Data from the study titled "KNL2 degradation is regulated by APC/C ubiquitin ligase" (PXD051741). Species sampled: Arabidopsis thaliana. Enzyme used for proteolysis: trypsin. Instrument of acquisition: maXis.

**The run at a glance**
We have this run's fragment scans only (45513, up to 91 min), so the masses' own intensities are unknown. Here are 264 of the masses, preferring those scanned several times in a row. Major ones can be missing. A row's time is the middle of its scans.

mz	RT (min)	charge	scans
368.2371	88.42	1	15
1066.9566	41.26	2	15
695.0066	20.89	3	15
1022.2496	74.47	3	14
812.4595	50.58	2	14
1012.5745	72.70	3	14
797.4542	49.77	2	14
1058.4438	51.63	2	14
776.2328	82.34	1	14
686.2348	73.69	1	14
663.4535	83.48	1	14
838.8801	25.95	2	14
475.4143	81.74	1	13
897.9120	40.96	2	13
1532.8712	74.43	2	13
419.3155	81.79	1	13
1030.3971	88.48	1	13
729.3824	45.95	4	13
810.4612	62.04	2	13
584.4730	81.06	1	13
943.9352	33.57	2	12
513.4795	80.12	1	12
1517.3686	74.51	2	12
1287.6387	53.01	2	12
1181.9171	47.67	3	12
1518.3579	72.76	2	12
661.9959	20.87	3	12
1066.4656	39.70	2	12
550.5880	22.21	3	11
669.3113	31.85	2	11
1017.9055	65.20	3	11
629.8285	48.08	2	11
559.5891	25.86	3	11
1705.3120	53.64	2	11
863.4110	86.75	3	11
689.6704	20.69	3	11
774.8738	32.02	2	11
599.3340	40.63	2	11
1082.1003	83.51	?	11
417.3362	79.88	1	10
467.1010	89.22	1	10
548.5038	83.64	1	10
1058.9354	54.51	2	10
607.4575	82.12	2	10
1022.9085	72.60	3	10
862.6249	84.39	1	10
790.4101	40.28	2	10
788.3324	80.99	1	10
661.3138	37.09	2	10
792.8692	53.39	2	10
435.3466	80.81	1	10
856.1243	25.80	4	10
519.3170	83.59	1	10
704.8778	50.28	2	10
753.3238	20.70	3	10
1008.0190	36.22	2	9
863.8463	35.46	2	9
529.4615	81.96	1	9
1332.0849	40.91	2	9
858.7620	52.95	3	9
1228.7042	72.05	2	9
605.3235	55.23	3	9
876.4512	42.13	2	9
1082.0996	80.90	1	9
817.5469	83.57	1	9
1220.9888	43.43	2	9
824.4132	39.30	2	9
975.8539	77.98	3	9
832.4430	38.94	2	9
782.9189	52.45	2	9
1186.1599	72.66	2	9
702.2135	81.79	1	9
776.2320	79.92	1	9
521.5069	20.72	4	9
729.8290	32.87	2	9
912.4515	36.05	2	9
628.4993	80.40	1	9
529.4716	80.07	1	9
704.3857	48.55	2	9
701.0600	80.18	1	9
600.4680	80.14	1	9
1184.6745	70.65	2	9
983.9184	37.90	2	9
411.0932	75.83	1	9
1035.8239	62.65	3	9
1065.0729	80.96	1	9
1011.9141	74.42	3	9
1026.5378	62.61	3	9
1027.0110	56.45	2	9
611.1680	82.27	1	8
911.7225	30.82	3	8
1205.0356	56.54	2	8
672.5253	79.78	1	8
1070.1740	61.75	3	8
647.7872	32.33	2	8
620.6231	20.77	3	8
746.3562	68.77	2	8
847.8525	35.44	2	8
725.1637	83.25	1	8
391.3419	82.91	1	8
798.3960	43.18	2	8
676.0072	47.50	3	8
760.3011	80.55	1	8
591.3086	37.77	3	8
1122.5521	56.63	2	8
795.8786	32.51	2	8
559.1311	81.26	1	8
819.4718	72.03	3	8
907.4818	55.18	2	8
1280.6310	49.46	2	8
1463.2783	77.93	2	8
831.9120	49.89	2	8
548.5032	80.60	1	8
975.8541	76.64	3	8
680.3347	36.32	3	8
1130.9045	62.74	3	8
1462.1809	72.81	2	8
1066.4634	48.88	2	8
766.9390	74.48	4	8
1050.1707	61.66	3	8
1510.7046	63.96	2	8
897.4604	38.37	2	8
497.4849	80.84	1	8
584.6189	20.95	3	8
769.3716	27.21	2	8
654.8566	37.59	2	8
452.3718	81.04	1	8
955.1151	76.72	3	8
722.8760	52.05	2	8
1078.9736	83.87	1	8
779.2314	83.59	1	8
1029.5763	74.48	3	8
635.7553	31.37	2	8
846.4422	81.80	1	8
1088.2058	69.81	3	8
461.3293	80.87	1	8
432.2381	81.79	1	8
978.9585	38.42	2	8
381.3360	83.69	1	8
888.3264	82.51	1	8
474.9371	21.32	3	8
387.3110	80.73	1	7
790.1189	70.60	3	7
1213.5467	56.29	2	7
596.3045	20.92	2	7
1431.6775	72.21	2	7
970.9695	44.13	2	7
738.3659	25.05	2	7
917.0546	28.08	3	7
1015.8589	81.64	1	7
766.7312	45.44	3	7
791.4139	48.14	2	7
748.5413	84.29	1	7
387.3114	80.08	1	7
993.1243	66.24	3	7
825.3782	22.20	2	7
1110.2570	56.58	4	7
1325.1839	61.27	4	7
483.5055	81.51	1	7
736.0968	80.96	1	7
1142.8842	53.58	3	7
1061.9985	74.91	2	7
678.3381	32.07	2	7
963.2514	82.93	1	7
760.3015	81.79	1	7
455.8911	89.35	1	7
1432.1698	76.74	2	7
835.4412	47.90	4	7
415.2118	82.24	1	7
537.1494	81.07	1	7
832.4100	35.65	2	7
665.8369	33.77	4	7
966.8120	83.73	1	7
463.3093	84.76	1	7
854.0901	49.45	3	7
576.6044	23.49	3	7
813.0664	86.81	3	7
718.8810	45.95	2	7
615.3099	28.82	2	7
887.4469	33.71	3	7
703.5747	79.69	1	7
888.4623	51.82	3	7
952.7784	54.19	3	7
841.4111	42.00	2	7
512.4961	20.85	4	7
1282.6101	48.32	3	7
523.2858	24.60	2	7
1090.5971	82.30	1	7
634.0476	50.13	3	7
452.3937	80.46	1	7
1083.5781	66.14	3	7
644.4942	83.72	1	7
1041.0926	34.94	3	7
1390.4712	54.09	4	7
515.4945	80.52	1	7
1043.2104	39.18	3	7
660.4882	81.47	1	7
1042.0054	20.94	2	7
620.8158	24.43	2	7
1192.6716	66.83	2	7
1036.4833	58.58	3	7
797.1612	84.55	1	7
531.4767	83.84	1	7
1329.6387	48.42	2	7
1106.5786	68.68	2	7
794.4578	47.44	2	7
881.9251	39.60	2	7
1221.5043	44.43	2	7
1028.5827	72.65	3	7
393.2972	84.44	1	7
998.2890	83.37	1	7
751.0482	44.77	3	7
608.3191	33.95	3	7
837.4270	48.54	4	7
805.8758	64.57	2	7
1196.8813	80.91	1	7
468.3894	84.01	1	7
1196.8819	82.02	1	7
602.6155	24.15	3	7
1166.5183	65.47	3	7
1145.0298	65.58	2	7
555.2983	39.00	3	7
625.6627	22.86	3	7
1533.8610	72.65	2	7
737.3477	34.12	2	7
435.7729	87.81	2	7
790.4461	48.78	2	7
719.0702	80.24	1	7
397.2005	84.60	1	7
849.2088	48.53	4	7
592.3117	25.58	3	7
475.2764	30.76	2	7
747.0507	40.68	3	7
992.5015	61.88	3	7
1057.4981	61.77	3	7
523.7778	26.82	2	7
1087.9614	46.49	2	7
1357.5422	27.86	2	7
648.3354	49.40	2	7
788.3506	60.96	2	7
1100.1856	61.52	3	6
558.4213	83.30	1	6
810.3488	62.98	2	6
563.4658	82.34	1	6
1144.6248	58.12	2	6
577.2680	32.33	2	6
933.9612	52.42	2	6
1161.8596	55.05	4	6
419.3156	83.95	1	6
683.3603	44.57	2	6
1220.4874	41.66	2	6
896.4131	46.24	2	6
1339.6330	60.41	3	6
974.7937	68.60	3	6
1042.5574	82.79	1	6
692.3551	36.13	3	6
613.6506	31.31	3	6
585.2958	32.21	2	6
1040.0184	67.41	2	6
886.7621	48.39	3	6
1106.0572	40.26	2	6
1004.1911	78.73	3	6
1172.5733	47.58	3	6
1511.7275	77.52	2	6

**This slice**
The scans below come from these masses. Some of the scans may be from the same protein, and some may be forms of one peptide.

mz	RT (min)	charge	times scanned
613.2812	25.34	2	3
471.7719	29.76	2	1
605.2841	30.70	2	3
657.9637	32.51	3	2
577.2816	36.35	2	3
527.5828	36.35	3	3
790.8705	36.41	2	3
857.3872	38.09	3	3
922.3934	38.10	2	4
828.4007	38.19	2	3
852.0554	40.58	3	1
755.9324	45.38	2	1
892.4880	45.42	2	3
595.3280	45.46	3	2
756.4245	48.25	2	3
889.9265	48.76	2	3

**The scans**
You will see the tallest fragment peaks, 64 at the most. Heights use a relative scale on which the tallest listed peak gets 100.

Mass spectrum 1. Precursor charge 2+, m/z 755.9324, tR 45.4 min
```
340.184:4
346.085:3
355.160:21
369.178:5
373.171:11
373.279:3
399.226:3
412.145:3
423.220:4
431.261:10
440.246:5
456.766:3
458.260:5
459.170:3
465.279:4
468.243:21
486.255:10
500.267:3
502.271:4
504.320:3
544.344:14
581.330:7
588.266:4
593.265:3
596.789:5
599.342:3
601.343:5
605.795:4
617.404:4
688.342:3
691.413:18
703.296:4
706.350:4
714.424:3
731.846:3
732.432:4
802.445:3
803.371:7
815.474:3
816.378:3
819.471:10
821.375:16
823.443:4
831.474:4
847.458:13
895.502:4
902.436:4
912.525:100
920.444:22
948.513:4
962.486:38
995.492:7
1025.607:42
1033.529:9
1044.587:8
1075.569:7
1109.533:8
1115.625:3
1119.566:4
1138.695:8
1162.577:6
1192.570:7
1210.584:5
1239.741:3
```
Top hit: GDVTILPTLVVNNR
Confidence: 99%
Fragment assignments: 502.271 y4; 601.343 y5; 714.424 y6; 815.474 y7; 912.525 y8; 456.766 y8++; 1025.607 y9; 1138.695 y10; 1239.741 y11; 373.171 b4; 486.255 b5; 599.342 b6; 895.502 y8-NH3; 355.160 b4-H2O; 468.243 b5-H2O; 581.330 b6-H2O; 458.260 a5

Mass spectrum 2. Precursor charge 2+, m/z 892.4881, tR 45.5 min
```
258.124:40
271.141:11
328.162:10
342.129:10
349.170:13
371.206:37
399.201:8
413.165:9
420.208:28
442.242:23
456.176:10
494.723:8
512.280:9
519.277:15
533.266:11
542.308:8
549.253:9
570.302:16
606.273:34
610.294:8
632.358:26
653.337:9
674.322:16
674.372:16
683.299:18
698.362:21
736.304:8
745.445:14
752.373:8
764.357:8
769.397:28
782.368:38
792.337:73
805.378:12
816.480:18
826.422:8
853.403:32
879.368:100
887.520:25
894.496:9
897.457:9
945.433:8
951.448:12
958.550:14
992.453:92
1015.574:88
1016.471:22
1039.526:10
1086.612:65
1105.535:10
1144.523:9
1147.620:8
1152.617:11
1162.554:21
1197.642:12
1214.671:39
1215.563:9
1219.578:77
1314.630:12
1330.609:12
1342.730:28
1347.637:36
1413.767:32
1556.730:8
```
Top hit: AWIAQQAGAAAILVADSK
Confidence: 99%
Fragment assignments: 349.170 y3; 420.208 y4; 519.277 y5; 632.358 y6; 745.445 y7; 816.480 y8; 887.520 y9; 958.550 y10; 1015.574 y11; 1086.612 y12; 1214.671 y13; 1342.730 y14; 1413.767 y15; 258.124 b2; 371.206 b3; 442.242 b4; 570.302 b5; 698.362 b6; 769.397 b7; 826.422 b8; 897.457 b9; 1039.526 b11; 1152.617 b12; 1197.642 y13-NH3; 752.373 b7-NH3; 542.308 a5; 271.141 AGAA internal; 328.162 AQQ internal; 399.201 AQQA internal

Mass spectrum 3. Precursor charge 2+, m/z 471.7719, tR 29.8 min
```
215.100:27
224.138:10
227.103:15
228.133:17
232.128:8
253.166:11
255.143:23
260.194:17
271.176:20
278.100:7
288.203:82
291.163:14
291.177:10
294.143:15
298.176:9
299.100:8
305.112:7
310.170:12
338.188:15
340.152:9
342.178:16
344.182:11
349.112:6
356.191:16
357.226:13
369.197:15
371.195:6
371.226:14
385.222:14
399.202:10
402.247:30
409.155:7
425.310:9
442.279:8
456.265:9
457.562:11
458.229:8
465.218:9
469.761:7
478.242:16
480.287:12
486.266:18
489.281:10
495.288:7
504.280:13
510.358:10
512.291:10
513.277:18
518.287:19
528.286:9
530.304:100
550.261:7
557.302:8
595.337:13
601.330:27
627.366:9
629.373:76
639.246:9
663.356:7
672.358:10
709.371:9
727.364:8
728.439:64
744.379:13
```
Top hit: DVVVQNLR
Confidence: 99%
Fragment assignments: 288.203 y2; 402.247 y3; 530.304 y4; 629.373 y5; 728.439 y6; 215.100 b2; 271.176 y2-NH3; 385.222 y3-NH3; 512.291 y4-H2O; 513.277 y4-NH3; 228.133 VQ internal; 342.178 VQN internal; 356.191 QNL internal

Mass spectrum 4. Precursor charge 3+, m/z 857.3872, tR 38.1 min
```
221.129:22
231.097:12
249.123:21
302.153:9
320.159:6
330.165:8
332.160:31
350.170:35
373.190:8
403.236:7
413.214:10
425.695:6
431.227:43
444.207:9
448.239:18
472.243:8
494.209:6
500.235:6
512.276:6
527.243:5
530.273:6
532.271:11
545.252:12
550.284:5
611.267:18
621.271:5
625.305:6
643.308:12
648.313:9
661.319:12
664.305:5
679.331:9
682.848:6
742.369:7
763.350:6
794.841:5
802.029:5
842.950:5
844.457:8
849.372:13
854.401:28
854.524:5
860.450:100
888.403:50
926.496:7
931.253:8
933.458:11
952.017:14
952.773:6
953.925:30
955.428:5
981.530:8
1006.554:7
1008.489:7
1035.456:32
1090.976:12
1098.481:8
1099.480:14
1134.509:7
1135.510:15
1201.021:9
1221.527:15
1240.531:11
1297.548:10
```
Top hit: GIMAQYMPLESQPPNTSGHHM(ox)DI
Confidence: 90%
Fragment assignments: 1221.527 y11; 611.267 y11++; 888.403 y16++; 953.925 y17++; 1035.456 y18++; 1099.480 y19++; 302.153 b3; 373.190 b4; 664.305 b6; 330.165 y3-CH4SO; 1090.976 y19-NH3++; 494.209 MAQY internal

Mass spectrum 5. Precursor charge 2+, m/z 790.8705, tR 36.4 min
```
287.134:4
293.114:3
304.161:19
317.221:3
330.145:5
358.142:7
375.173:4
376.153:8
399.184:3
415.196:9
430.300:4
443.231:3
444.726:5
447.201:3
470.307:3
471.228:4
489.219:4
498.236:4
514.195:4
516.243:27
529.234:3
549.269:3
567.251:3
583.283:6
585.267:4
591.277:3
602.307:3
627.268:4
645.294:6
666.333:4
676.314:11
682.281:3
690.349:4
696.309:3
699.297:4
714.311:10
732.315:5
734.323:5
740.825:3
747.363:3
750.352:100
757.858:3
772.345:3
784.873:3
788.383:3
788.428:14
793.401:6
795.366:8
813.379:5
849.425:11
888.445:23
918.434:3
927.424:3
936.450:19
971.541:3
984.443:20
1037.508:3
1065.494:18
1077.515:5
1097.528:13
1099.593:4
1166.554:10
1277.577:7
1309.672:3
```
Top hit: LDWTESVPHPDER
Confidence: 99%
Fragment assignments: 304.161 y2; 750.352 y6; 849.425 y7; 936.450 y8; 1166.554 y10; 734.323 y12++; 415.196 b3; 516.243 b4; 645.294 b5; 732.315 b6; 1065.494 b9; 1277.577 b11; 287.134 y2-NH3; 918.434 y8-H2O; 498.236 b4-H2O; 627.268 b5-H2O; 714.311 b6-H2O; 813.379 b7-H2O; 1037.508 a9; 447.201 PHPD internal

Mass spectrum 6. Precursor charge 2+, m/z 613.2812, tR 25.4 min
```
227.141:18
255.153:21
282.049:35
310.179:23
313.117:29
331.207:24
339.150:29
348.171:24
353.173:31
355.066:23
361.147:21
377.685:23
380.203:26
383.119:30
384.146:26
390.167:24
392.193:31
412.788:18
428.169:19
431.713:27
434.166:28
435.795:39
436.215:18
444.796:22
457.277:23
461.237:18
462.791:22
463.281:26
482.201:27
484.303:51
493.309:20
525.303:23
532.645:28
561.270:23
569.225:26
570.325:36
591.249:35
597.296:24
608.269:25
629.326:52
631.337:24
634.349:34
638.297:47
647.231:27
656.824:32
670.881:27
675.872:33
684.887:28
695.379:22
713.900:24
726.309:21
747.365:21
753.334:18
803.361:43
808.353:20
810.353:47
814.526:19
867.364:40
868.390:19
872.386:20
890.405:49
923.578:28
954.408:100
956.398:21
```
Top hit: SALSGGDM(ox)VNMK
Confidence: 80%
Other possibilities: SALSGGDMVNM(ox)K - 20%
The peaks do not settle the modification site.
Fragment assignments (first sequence): 392.193 y3; 638.297 y5; 753.334 y6; 810.353 y7; 867.364 y8; 954.408 y9; 890.405 y9-CH4SO

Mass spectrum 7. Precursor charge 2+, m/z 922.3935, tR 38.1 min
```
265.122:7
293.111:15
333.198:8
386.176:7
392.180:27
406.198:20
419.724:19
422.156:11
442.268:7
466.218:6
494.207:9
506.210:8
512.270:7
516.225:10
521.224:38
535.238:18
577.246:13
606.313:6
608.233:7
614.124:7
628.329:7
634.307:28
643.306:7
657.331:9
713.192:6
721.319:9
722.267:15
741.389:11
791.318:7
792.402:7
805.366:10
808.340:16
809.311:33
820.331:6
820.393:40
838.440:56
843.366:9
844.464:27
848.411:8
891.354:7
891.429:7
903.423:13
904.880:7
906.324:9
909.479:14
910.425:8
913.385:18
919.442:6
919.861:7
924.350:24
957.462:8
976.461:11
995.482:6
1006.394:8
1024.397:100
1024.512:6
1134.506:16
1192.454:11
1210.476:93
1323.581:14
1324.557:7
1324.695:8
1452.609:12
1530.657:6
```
Top hit: VEYELWTNSNDEC(cam)GK
Confidence: 99%
Fragment assignments: 608.233 y5; 722.267 y6; 809.311 y7; 1024.397 y9; 1210.476 y10; 1323.581 y11; 1452.609 y12; 808.340 y13++; 392.180 b3; 521.224 b4; 634.307 b5; 820.393 b6; 906.324 y8-NH3; 1006.394 y9-H2O; 1192.454 y10-H2O; 903.423 b7-H2O; 606.313 a5; 913.385 p-H2O++; 293.111 EY internal; 406.198 YEL internal; 422.156 EYE internal; 535.238 EYEL internal

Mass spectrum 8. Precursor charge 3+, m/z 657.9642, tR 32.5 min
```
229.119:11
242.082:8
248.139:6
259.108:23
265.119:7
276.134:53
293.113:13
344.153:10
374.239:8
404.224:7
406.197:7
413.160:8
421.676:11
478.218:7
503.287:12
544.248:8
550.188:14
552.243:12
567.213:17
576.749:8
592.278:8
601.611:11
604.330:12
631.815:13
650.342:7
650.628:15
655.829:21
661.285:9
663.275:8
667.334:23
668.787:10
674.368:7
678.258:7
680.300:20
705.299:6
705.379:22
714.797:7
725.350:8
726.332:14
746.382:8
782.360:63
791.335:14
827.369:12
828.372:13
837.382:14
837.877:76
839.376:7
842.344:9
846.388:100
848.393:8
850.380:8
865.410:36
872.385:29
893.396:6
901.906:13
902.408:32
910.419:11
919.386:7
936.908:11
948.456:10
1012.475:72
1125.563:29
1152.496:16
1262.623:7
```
Against scan 7, the neutral mass is about 128.10 Da heavier. Moved by the same mass, divided by the ion's charge: that scan's y6 to 850.380 (y7 here), y9 to 1152.496 (y10 here), y13++ to 872.385 (y14++ here).
Top hit: VEYELWTNSNDEC(cam)GKK
Confidence: 90%
Fragment assignments: 850.380 y7; 1152.496 y10; 576.749 y10++; 726.332 y12++; 872.385 y14++; 936.908 y15++; 229.119 b2; 919.386 y8-H2O; 661.285 y11-NH3++

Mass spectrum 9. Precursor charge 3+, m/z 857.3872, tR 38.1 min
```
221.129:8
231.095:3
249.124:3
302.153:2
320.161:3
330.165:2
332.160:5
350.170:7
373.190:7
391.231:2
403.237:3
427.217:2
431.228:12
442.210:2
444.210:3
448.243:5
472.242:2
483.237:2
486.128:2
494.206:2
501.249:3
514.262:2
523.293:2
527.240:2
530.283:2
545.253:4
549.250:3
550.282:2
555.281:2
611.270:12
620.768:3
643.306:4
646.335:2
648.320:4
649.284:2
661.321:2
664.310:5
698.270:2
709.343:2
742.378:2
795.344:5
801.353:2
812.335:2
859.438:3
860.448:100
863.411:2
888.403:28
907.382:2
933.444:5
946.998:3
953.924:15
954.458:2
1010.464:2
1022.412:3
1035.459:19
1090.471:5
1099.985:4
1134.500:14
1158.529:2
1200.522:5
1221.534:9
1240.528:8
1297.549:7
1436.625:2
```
Same precursor as scan 4 and at about the same time. The peaks in common include scan 4's b3, b4, b6, y11, y11++, y16++, y17++ and y18++.
Top hit: GIMAQYMPLESQPPNTSGHHM(ox)DI
Confidence: 90%
Fragment assignments: 812.335 y7; 1221.534 y11; 611.270 y11++; 1436.625 y13; 888.403 y16++; 953.924 y17++; 1035.459 y18++; 1200.522 y21++; 302.153 b3; 373.190 b4; 501.249 b5; 664.310 b6; 795.344 b7; 330.165 y3-CH4SO; 1090.471 y19-H2O++; 483.237 b5-H2O; 427.217 PLES internal; 494.206 MAQY internal; 555.281 PLESQ internal

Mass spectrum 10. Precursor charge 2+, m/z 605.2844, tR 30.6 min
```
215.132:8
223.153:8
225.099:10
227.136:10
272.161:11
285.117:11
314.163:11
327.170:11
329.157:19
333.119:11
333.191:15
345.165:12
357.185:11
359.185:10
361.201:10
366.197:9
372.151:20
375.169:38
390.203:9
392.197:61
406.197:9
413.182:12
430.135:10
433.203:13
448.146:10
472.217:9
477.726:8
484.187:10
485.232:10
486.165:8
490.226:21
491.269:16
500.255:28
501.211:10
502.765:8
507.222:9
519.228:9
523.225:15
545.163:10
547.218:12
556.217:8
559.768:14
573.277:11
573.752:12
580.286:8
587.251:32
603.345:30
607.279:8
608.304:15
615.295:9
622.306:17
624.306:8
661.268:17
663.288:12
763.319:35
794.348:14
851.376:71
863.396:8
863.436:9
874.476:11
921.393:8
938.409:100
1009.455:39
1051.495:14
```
Top hit: SALSGGDMVNMK
Confidence: 99%
Fragment assignments: 392.197 y3; 491.269 y4; 622.306 y5; 794.348 y7; 851.376 y8; 938.409 y9; 1051.495 y10; 272.161 b3; 375.169 y3-NH3

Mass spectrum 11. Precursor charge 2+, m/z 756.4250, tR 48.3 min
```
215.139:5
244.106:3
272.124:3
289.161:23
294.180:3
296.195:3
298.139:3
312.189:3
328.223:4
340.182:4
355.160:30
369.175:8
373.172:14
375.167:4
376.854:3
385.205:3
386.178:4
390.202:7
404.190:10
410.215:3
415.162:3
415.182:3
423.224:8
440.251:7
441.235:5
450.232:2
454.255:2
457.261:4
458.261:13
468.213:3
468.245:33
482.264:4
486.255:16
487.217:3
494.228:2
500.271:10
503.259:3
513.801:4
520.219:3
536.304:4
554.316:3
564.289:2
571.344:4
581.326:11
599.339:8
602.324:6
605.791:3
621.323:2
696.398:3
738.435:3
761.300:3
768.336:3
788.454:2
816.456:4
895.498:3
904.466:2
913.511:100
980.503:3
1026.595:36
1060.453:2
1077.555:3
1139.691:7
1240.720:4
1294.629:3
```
Compared with scan 1, the neutral mass is about 0.99 Da heavier. Shared peaks include scan 1's b4, b5 and b6. Shifted by that mass, divided by the ion's charge: scan 1's y4 to 503.259, y5 to 602.324, y7 to 816.456, y8 to 913.511, y8++ to 457.261.
Top hit: GDVTILPTLVVN(deam)NR
Confidence: 95%
Fragment assignments: 289.161 y2; 404.190 y3; 503.259 y4; 602.324 y5; 816.456 y7; 913.511 y8; 457.261 y8++; 1026.595 y9; 513.801 y9++; 1139.691 y10; 1240.720 y11; 272.124 b3; 373.172 b4; 486.255 b5; 599.339 b6; 696.398 b7; 386.178 y3-H2O; 895.498 y8-H2O; 355.160 b4-H2O; 468.245 b5-H2O; 581.326 b6-H2O; 458.261 a5; 571.344 a6; 215.139 TI internal; 328.223 TIL internal

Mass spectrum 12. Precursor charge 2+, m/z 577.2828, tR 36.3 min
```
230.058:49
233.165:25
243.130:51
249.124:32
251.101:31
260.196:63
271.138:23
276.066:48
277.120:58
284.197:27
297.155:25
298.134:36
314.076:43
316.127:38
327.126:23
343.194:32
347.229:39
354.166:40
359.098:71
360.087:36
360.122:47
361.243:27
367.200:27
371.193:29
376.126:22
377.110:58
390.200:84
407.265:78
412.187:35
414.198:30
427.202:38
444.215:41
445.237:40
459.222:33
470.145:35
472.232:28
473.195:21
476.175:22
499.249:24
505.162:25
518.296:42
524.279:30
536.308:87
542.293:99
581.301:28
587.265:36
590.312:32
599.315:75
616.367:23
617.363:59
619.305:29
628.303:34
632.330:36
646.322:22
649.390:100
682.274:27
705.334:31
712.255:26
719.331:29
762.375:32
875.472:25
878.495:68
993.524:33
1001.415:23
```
Top hit: C(cam)DTQIEFLK
Confidence: 99%
Fragment assignments: 260.196 y2; 407.265 y3; 536.308 y4; 649.390 y5; 878.495 y7; 993.524 y8; 276.066 b2; 377.110 b3; 505.162 b4; 518.296 y4-H2O; 359.098 b3-H2O; 343.194 TQI internal; 371.193 QIE internal; 390.200 IEF internal

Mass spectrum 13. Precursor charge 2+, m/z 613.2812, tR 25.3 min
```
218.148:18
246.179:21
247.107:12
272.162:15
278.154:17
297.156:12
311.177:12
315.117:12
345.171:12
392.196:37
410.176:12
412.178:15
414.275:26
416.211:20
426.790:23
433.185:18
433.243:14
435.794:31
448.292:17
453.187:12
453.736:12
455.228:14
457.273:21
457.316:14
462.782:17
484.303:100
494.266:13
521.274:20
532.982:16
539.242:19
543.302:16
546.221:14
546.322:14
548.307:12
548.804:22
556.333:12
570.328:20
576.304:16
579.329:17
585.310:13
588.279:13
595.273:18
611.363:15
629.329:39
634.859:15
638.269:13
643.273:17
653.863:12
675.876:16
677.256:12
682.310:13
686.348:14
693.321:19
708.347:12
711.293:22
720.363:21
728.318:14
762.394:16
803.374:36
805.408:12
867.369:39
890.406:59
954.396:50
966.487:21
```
Relative to scan 10, this peptide measures about 15.99 Da heavier. The peaks in common include scan 10's b3 and y3. Shifted by that mass: that scan's y8 to 867.369, y9 to 954.396.
Top hit: SALSGGDM(ox)VNMK
Confidence: 90%
Fragment assignments: 278.154 y2; 392.196 y3; 867.369 y8; 954.396 y9; 272.162 b3; 416.211 b5; 803.374 y8-CH4SO; 890.406 y9-CH4SO; 455.228 b6-H2O

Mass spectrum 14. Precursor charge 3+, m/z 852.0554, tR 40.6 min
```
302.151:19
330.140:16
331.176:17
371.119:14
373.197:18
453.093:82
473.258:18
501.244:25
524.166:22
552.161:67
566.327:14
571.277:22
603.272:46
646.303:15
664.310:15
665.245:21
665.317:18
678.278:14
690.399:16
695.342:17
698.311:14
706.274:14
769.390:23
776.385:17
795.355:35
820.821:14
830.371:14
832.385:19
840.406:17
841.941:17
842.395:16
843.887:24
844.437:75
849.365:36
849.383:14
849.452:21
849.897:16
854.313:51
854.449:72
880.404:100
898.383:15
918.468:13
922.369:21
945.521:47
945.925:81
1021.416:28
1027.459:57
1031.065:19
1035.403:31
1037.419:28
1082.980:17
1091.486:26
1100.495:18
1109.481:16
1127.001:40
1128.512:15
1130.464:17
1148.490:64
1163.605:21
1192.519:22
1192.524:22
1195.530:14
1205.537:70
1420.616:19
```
Relative to scan 4, the neutral mass is about 16.00 Da lighter. Recurring here: scan 4's b3 and b6. Shifted by that mass, divided by the ion's charge: that scan's y11 to 1205.537, y11++ to 603.272, y16++ to 880.404, y17++ to 945.925, y18++ to 1027.459.
Top hit: GIMAQYMPLESQPPNTSGHHMDI
Confidence: 90%
Fragment assignments: 1205.537 y11; 603.272 y11++; 1420.616 y13; 880.404 y16++; 945.925 y17++; 1027.459 y18++; 1091.486 y19++; 1127.001 y20++; 1192.524 y21++; 302.151 b3; 501.244 b5; 664.310 b6; 795.355 b7; 1082.980 y19-NH3++; 646.303 b6-H2O

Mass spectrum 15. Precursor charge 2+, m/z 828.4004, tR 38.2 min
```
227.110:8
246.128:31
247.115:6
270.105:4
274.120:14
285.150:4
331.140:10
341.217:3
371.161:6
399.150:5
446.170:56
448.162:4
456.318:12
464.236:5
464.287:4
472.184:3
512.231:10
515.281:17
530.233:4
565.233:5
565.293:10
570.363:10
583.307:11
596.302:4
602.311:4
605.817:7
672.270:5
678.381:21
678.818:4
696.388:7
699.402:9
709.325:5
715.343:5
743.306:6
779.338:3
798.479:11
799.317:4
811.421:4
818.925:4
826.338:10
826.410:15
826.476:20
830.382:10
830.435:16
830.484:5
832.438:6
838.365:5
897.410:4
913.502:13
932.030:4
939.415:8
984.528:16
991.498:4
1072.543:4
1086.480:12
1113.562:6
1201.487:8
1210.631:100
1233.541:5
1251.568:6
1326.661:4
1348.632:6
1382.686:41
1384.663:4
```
Top hit: C(cam)IGDPEADVENPVLK
Confidence: 99%
Fragment assignments: 456.318 y4; 570.363 y5; 699.402 y6; 798.479 y7; 913.502 y8; 984.528 y9; 1113.562 y10; 1210.631 y11; 605.817 y11++; 1382.686 y13; 274.120 b2; 331.140 b3; 446.170 b4; 672.270 b6; 743.306 b7; 246.128 a2; 399.150 GDPE internal; 512.231 PEADV internal

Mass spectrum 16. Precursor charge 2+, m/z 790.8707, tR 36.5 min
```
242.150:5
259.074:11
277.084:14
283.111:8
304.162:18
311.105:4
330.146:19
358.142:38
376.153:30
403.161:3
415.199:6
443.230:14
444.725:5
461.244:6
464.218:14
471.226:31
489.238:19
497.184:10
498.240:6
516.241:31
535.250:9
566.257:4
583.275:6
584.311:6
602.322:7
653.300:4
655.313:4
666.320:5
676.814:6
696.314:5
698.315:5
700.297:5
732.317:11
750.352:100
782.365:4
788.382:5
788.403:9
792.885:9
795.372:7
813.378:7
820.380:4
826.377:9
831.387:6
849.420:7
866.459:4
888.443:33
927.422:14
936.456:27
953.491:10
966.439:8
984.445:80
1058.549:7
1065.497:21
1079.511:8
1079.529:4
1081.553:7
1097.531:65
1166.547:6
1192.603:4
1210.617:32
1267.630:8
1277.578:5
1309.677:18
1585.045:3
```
The same precursor as scan 5 and at about the same time. Shared peaks include scan 5's b6, b9, b11, y2, y6, y7, y8 and y10.
Top hit: LDWTESVPHPDER
Confidence: 99%
Fragment assignments: 304.162 y2; 653.300 y5; 750.352 y6; 849.420 y7; 936.456 y8; 1166.547 y10; 676.814 y11++; 415.199 b3; 516.241 b4; 732.317 b6; 831.387 b7; 1065.497 b9; 1277.578 b11; 813.378 b7-H2O; 403.161 DWT internal
Probably co-isolated: M(ox)YWQSSGEYLAVK (2+), giving 311.105 b2; 497.184 b3; 866.459 y8; 953.491 y9; 1081.553 y10; 1267.630 y11

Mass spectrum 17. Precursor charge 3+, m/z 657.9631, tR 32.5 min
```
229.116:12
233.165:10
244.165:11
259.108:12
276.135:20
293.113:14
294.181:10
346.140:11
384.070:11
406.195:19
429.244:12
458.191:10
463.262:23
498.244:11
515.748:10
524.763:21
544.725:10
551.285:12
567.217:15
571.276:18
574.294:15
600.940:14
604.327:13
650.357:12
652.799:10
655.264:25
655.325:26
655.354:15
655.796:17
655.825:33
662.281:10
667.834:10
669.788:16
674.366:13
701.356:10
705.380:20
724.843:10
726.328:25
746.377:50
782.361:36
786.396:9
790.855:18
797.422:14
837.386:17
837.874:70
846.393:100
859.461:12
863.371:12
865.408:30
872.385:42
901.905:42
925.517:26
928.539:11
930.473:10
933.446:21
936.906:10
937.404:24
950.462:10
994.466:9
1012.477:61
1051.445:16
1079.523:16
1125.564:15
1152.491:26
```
Same precursor as scan 8 and at about the same time. The peaks in common include scan 8's b2, y10, y12++, y14++ and y15++.
Top hit: VEYELWTNSNDEC(cam)GKK
Confidence: 99%
Fragment assignments: 937.404 y8; 1051.445 y9; 1152.491 y10; 669.788 y11++; 726.328 y12++; 790.855 y13++; 872.385 y14++; 936.906 y15++; 229.116 b2; 863.371 y14-H2O++

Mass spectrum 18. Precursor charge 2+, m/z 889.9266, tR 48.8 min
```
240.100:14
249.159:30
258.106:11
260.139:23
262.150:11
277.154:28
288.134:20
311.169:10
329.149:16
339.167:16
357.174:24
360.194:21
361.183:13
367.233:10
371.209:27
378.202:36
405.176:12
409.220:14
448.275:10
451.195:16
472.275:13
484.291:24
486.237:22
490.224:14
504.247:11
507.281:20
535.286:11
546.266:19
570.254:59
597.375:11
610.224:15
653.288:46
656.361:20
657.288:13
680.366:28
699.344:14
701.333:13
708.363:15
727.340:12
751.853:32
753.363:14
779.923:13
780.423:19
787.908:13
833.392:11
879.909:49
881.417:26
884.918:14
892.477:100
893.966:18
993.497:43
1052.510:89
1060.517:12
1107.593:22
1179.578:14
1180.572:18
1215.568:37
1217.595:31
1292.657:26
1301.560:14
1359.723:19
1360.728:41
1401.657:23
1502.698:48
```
Top hit: YITWYC(cam)PEAFTLSK
Confidence: 90%
Fragment assignments: 448.275 y4; 892.477 y8; 1052.510 y9; 1215.568 y10; 1401.657 y11; 701.333 y11++; 1502.698 y12; 751.853 y12++; 277.154 b2; 378.202 b3; 727.340 b5; 360.194 b3-H2O; 546.266 b4-H2O; 249.159 a2; 881.417 p-NH3++; 451.195 TWY internal

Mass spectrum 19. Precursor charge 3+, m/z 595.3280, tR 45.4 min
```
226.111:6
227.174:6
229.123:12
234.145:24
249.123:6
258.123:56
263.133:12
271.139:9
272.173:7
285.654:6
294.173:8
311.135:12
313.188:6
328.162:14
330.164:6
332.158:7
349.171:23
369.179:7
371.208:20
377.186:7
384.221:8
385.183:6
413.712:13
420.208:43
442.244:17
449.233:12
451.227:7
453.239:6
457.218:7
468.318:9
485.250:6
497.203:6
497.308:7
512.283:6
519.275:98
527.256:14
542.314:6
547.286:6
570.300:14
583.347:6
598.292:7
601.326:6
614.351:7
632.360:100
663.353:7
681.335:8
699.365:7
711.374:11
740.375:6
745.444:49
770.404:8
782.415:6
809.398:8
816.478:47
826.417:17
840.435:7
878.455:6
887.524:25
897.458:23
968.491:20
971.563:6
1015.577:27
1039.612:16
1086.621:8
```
The same neutral mass as scan 2, at another charge and at about the same time. The peaks in common include scan 2's y4, y5, y6, y7, y8, y9, y11 and y12.
Top hit: AWIAQQAGAAAILVADSK
Confidence: 99%
Fragment assignments: 234.145 y2; 349.171 y3; 420.208 y4; 519.275 y5; 632.360 y6; 745.444 y7; 816.478 y8; 887.524 y9; 1015.577 y11; 1086.621 y12; 258.123 b2; 371.208 b3; 442.244 b4; 570.300 b5; 826.417 b8; 897.458 b9; 968.491 b10; 614.351 y6-H2O; 663.353 y14-NH3++; 681.335 b6-NH3; 809.398 b8-NH3; 227.174 IL internal; 271.139 AGAA internal; 313.188 IAQ internal; 328.162 AQQ internal; 385.183 QQAG internal

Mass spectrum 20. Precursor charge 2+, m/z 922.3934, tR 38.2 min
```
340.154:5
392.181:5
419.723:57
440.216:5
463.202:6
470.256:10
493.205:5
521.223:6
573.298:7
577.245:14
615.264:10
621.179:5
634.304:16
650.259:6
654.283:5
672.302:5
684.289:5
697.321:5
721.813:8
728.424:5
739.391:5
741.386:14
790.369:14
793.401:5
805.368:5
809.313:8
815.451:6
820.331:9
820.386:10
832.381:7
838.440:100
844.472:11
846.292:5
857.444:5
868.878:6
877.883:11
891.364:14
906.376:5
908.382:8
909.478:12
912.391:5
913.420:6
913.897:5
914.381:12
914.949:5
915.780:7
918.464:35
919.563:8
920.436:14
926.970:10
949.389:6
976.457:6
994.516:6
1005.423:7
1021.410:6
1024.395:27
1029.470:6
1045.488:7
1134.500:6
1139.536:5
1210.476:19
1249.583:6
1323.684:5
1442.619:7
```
The same precursor as scan 7 and at about the same time. Recurring here: that scan's b3, b4, b5, b6, y7, y9 and y10.
Top hit: VEYELWTNSNDEC(cam)GK
Confidence: 90%
Fragment assignments: 493.205 y4; 809.313 y7; 1024.395 y9; 1210.476 y10; 392.181 b3; 521.223 b4; 634.304 b5; 820.386 b6

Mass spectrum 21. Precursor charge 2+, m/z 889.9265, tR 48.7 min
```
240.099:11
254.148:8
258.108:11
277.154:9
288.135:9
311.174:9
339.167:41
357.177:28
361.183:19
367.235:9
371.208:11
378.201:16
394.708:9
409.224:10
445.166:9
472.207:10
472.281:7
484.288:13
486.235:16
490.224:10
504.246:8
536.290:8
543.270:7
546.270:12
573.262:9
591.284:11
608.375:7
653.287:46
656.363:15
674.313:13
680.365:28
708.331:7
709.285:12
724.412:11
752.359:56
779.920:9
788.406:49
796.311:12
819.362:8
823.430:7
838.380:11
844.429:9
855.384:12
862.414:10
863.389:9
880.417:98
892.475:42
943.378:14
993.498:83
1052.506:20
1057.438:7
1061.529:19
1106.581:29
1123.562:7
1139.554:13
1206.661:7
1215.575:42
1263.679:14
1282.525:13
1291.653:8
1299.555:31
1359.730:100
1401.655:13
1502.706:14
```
Same precursor as scan 18 and at about the same time. Shared peaks include scan 18's b2, b3, y8, y9, y10, y11 and y12.
Top hit: YITWYC(cam)PEAFTLSK
Confidence: 85%
Fragment assignments: 892.475 y8; 1052.506 y9; 1215.575 y10; 1401.655 y11; 1502.706 y12; 277.154 b2; 378.201 b3; 546.270 b4-H2O

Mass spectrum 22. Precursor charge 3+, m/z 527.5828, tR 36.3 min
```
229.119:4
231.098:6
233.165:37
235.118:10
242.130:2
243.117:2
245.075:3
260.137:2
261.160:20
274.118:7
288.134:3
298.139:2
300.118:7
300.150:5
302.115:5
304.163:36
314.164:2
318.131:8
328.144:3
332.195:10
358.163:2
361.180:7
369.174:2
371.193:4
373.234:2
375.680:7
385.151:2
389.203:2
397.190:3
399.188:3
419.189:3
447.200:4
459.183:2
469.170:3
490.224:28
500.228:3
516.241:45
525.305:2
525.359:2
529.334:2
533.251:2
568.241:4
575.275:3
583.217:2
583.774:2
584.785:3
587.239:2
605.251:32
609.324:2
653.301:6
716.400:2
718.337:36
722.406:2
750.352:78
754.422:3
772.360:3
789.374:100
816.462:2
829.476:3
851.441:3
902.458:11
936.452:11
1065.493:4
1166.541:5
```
The same neutral mass as scan 5, in a different charge state and at about the same time. Recurring here: scan 5's b4, b9, y2, y6, y8 and y10.
Top hit: LDWTESVPHPDER
Confidence: 99%
Fragment assignments: 304.163 y2; 419.189 y3; 653.301 y5; 750.352 y6; 375.680 y6++; 936.452 y8; 1166.541 y10; 583.774 y10++; 229.119 b2; 516.241 b4; 1065.493 b9; 533.251 b9++; 397.190 b3-H2O; 300.118 TES-H2O internal; 318.131 TES internal; 447.200 PHPD internal

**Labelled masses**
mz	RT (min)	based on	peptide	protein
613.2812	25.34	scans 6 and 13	SALSGGDM(ox)VNMK	VSR1
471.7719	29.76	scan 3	DVVVQNLR	VSR1
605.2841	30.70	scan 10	SALSGGDMVNMK	VSR1
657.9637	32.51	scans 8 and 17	VEYELWTNSNDEC(cam)GKK	VSR1
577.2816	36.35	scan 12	C(cam)DTQIEFLK	VSR1
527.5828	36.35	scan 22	LDWTESVPHPDER	VSR1
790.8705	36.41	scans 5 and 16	LDWTESVPHPDER	VSR1
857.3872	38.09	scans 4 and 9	GIMAQYMPLESQPPNTSGHHM(ox)DI	VSR1
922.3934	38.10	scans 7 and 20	VEYELWTNSNDEC(cam)GK	VSR1
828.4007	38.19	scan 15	C(cam)IGDPEADVENPVLK	VSR1
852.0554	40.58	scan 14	GIMAQYMPLESQPPNTSGHHMDI	VSR1
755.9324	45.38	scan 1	GDVTILPTLVVNNR	VSR1 (or a close relative)
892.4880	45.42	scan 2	AWIAQQAGAAAILVADSK	VSR1
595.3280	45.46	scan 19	AWIAQQAGAAAILVADSK	VSR1
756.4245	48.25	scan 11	GDVTILPTLVVN(deam)NR	VSR1 (or a close relative)
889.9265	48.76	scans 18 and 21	YITWYC(cam)PEAFTLSK	VSR1

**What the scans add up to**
- Scans 1, 2, 3, 4, 5, 6, 7, 8, 9, 10, 11, 12, 13, 14, 15, 16, 17, 18, 19, 20, 21 and 22: 11 peptides of Vacuolar-sorting receptor 1 (VSR1, P93026). These scans cover residues 104-121, 161-210, 231-244, 273-280, 337-351, 364-377 and 601-623 of its 623 residues. 1 of the peptides could also come from a close relative.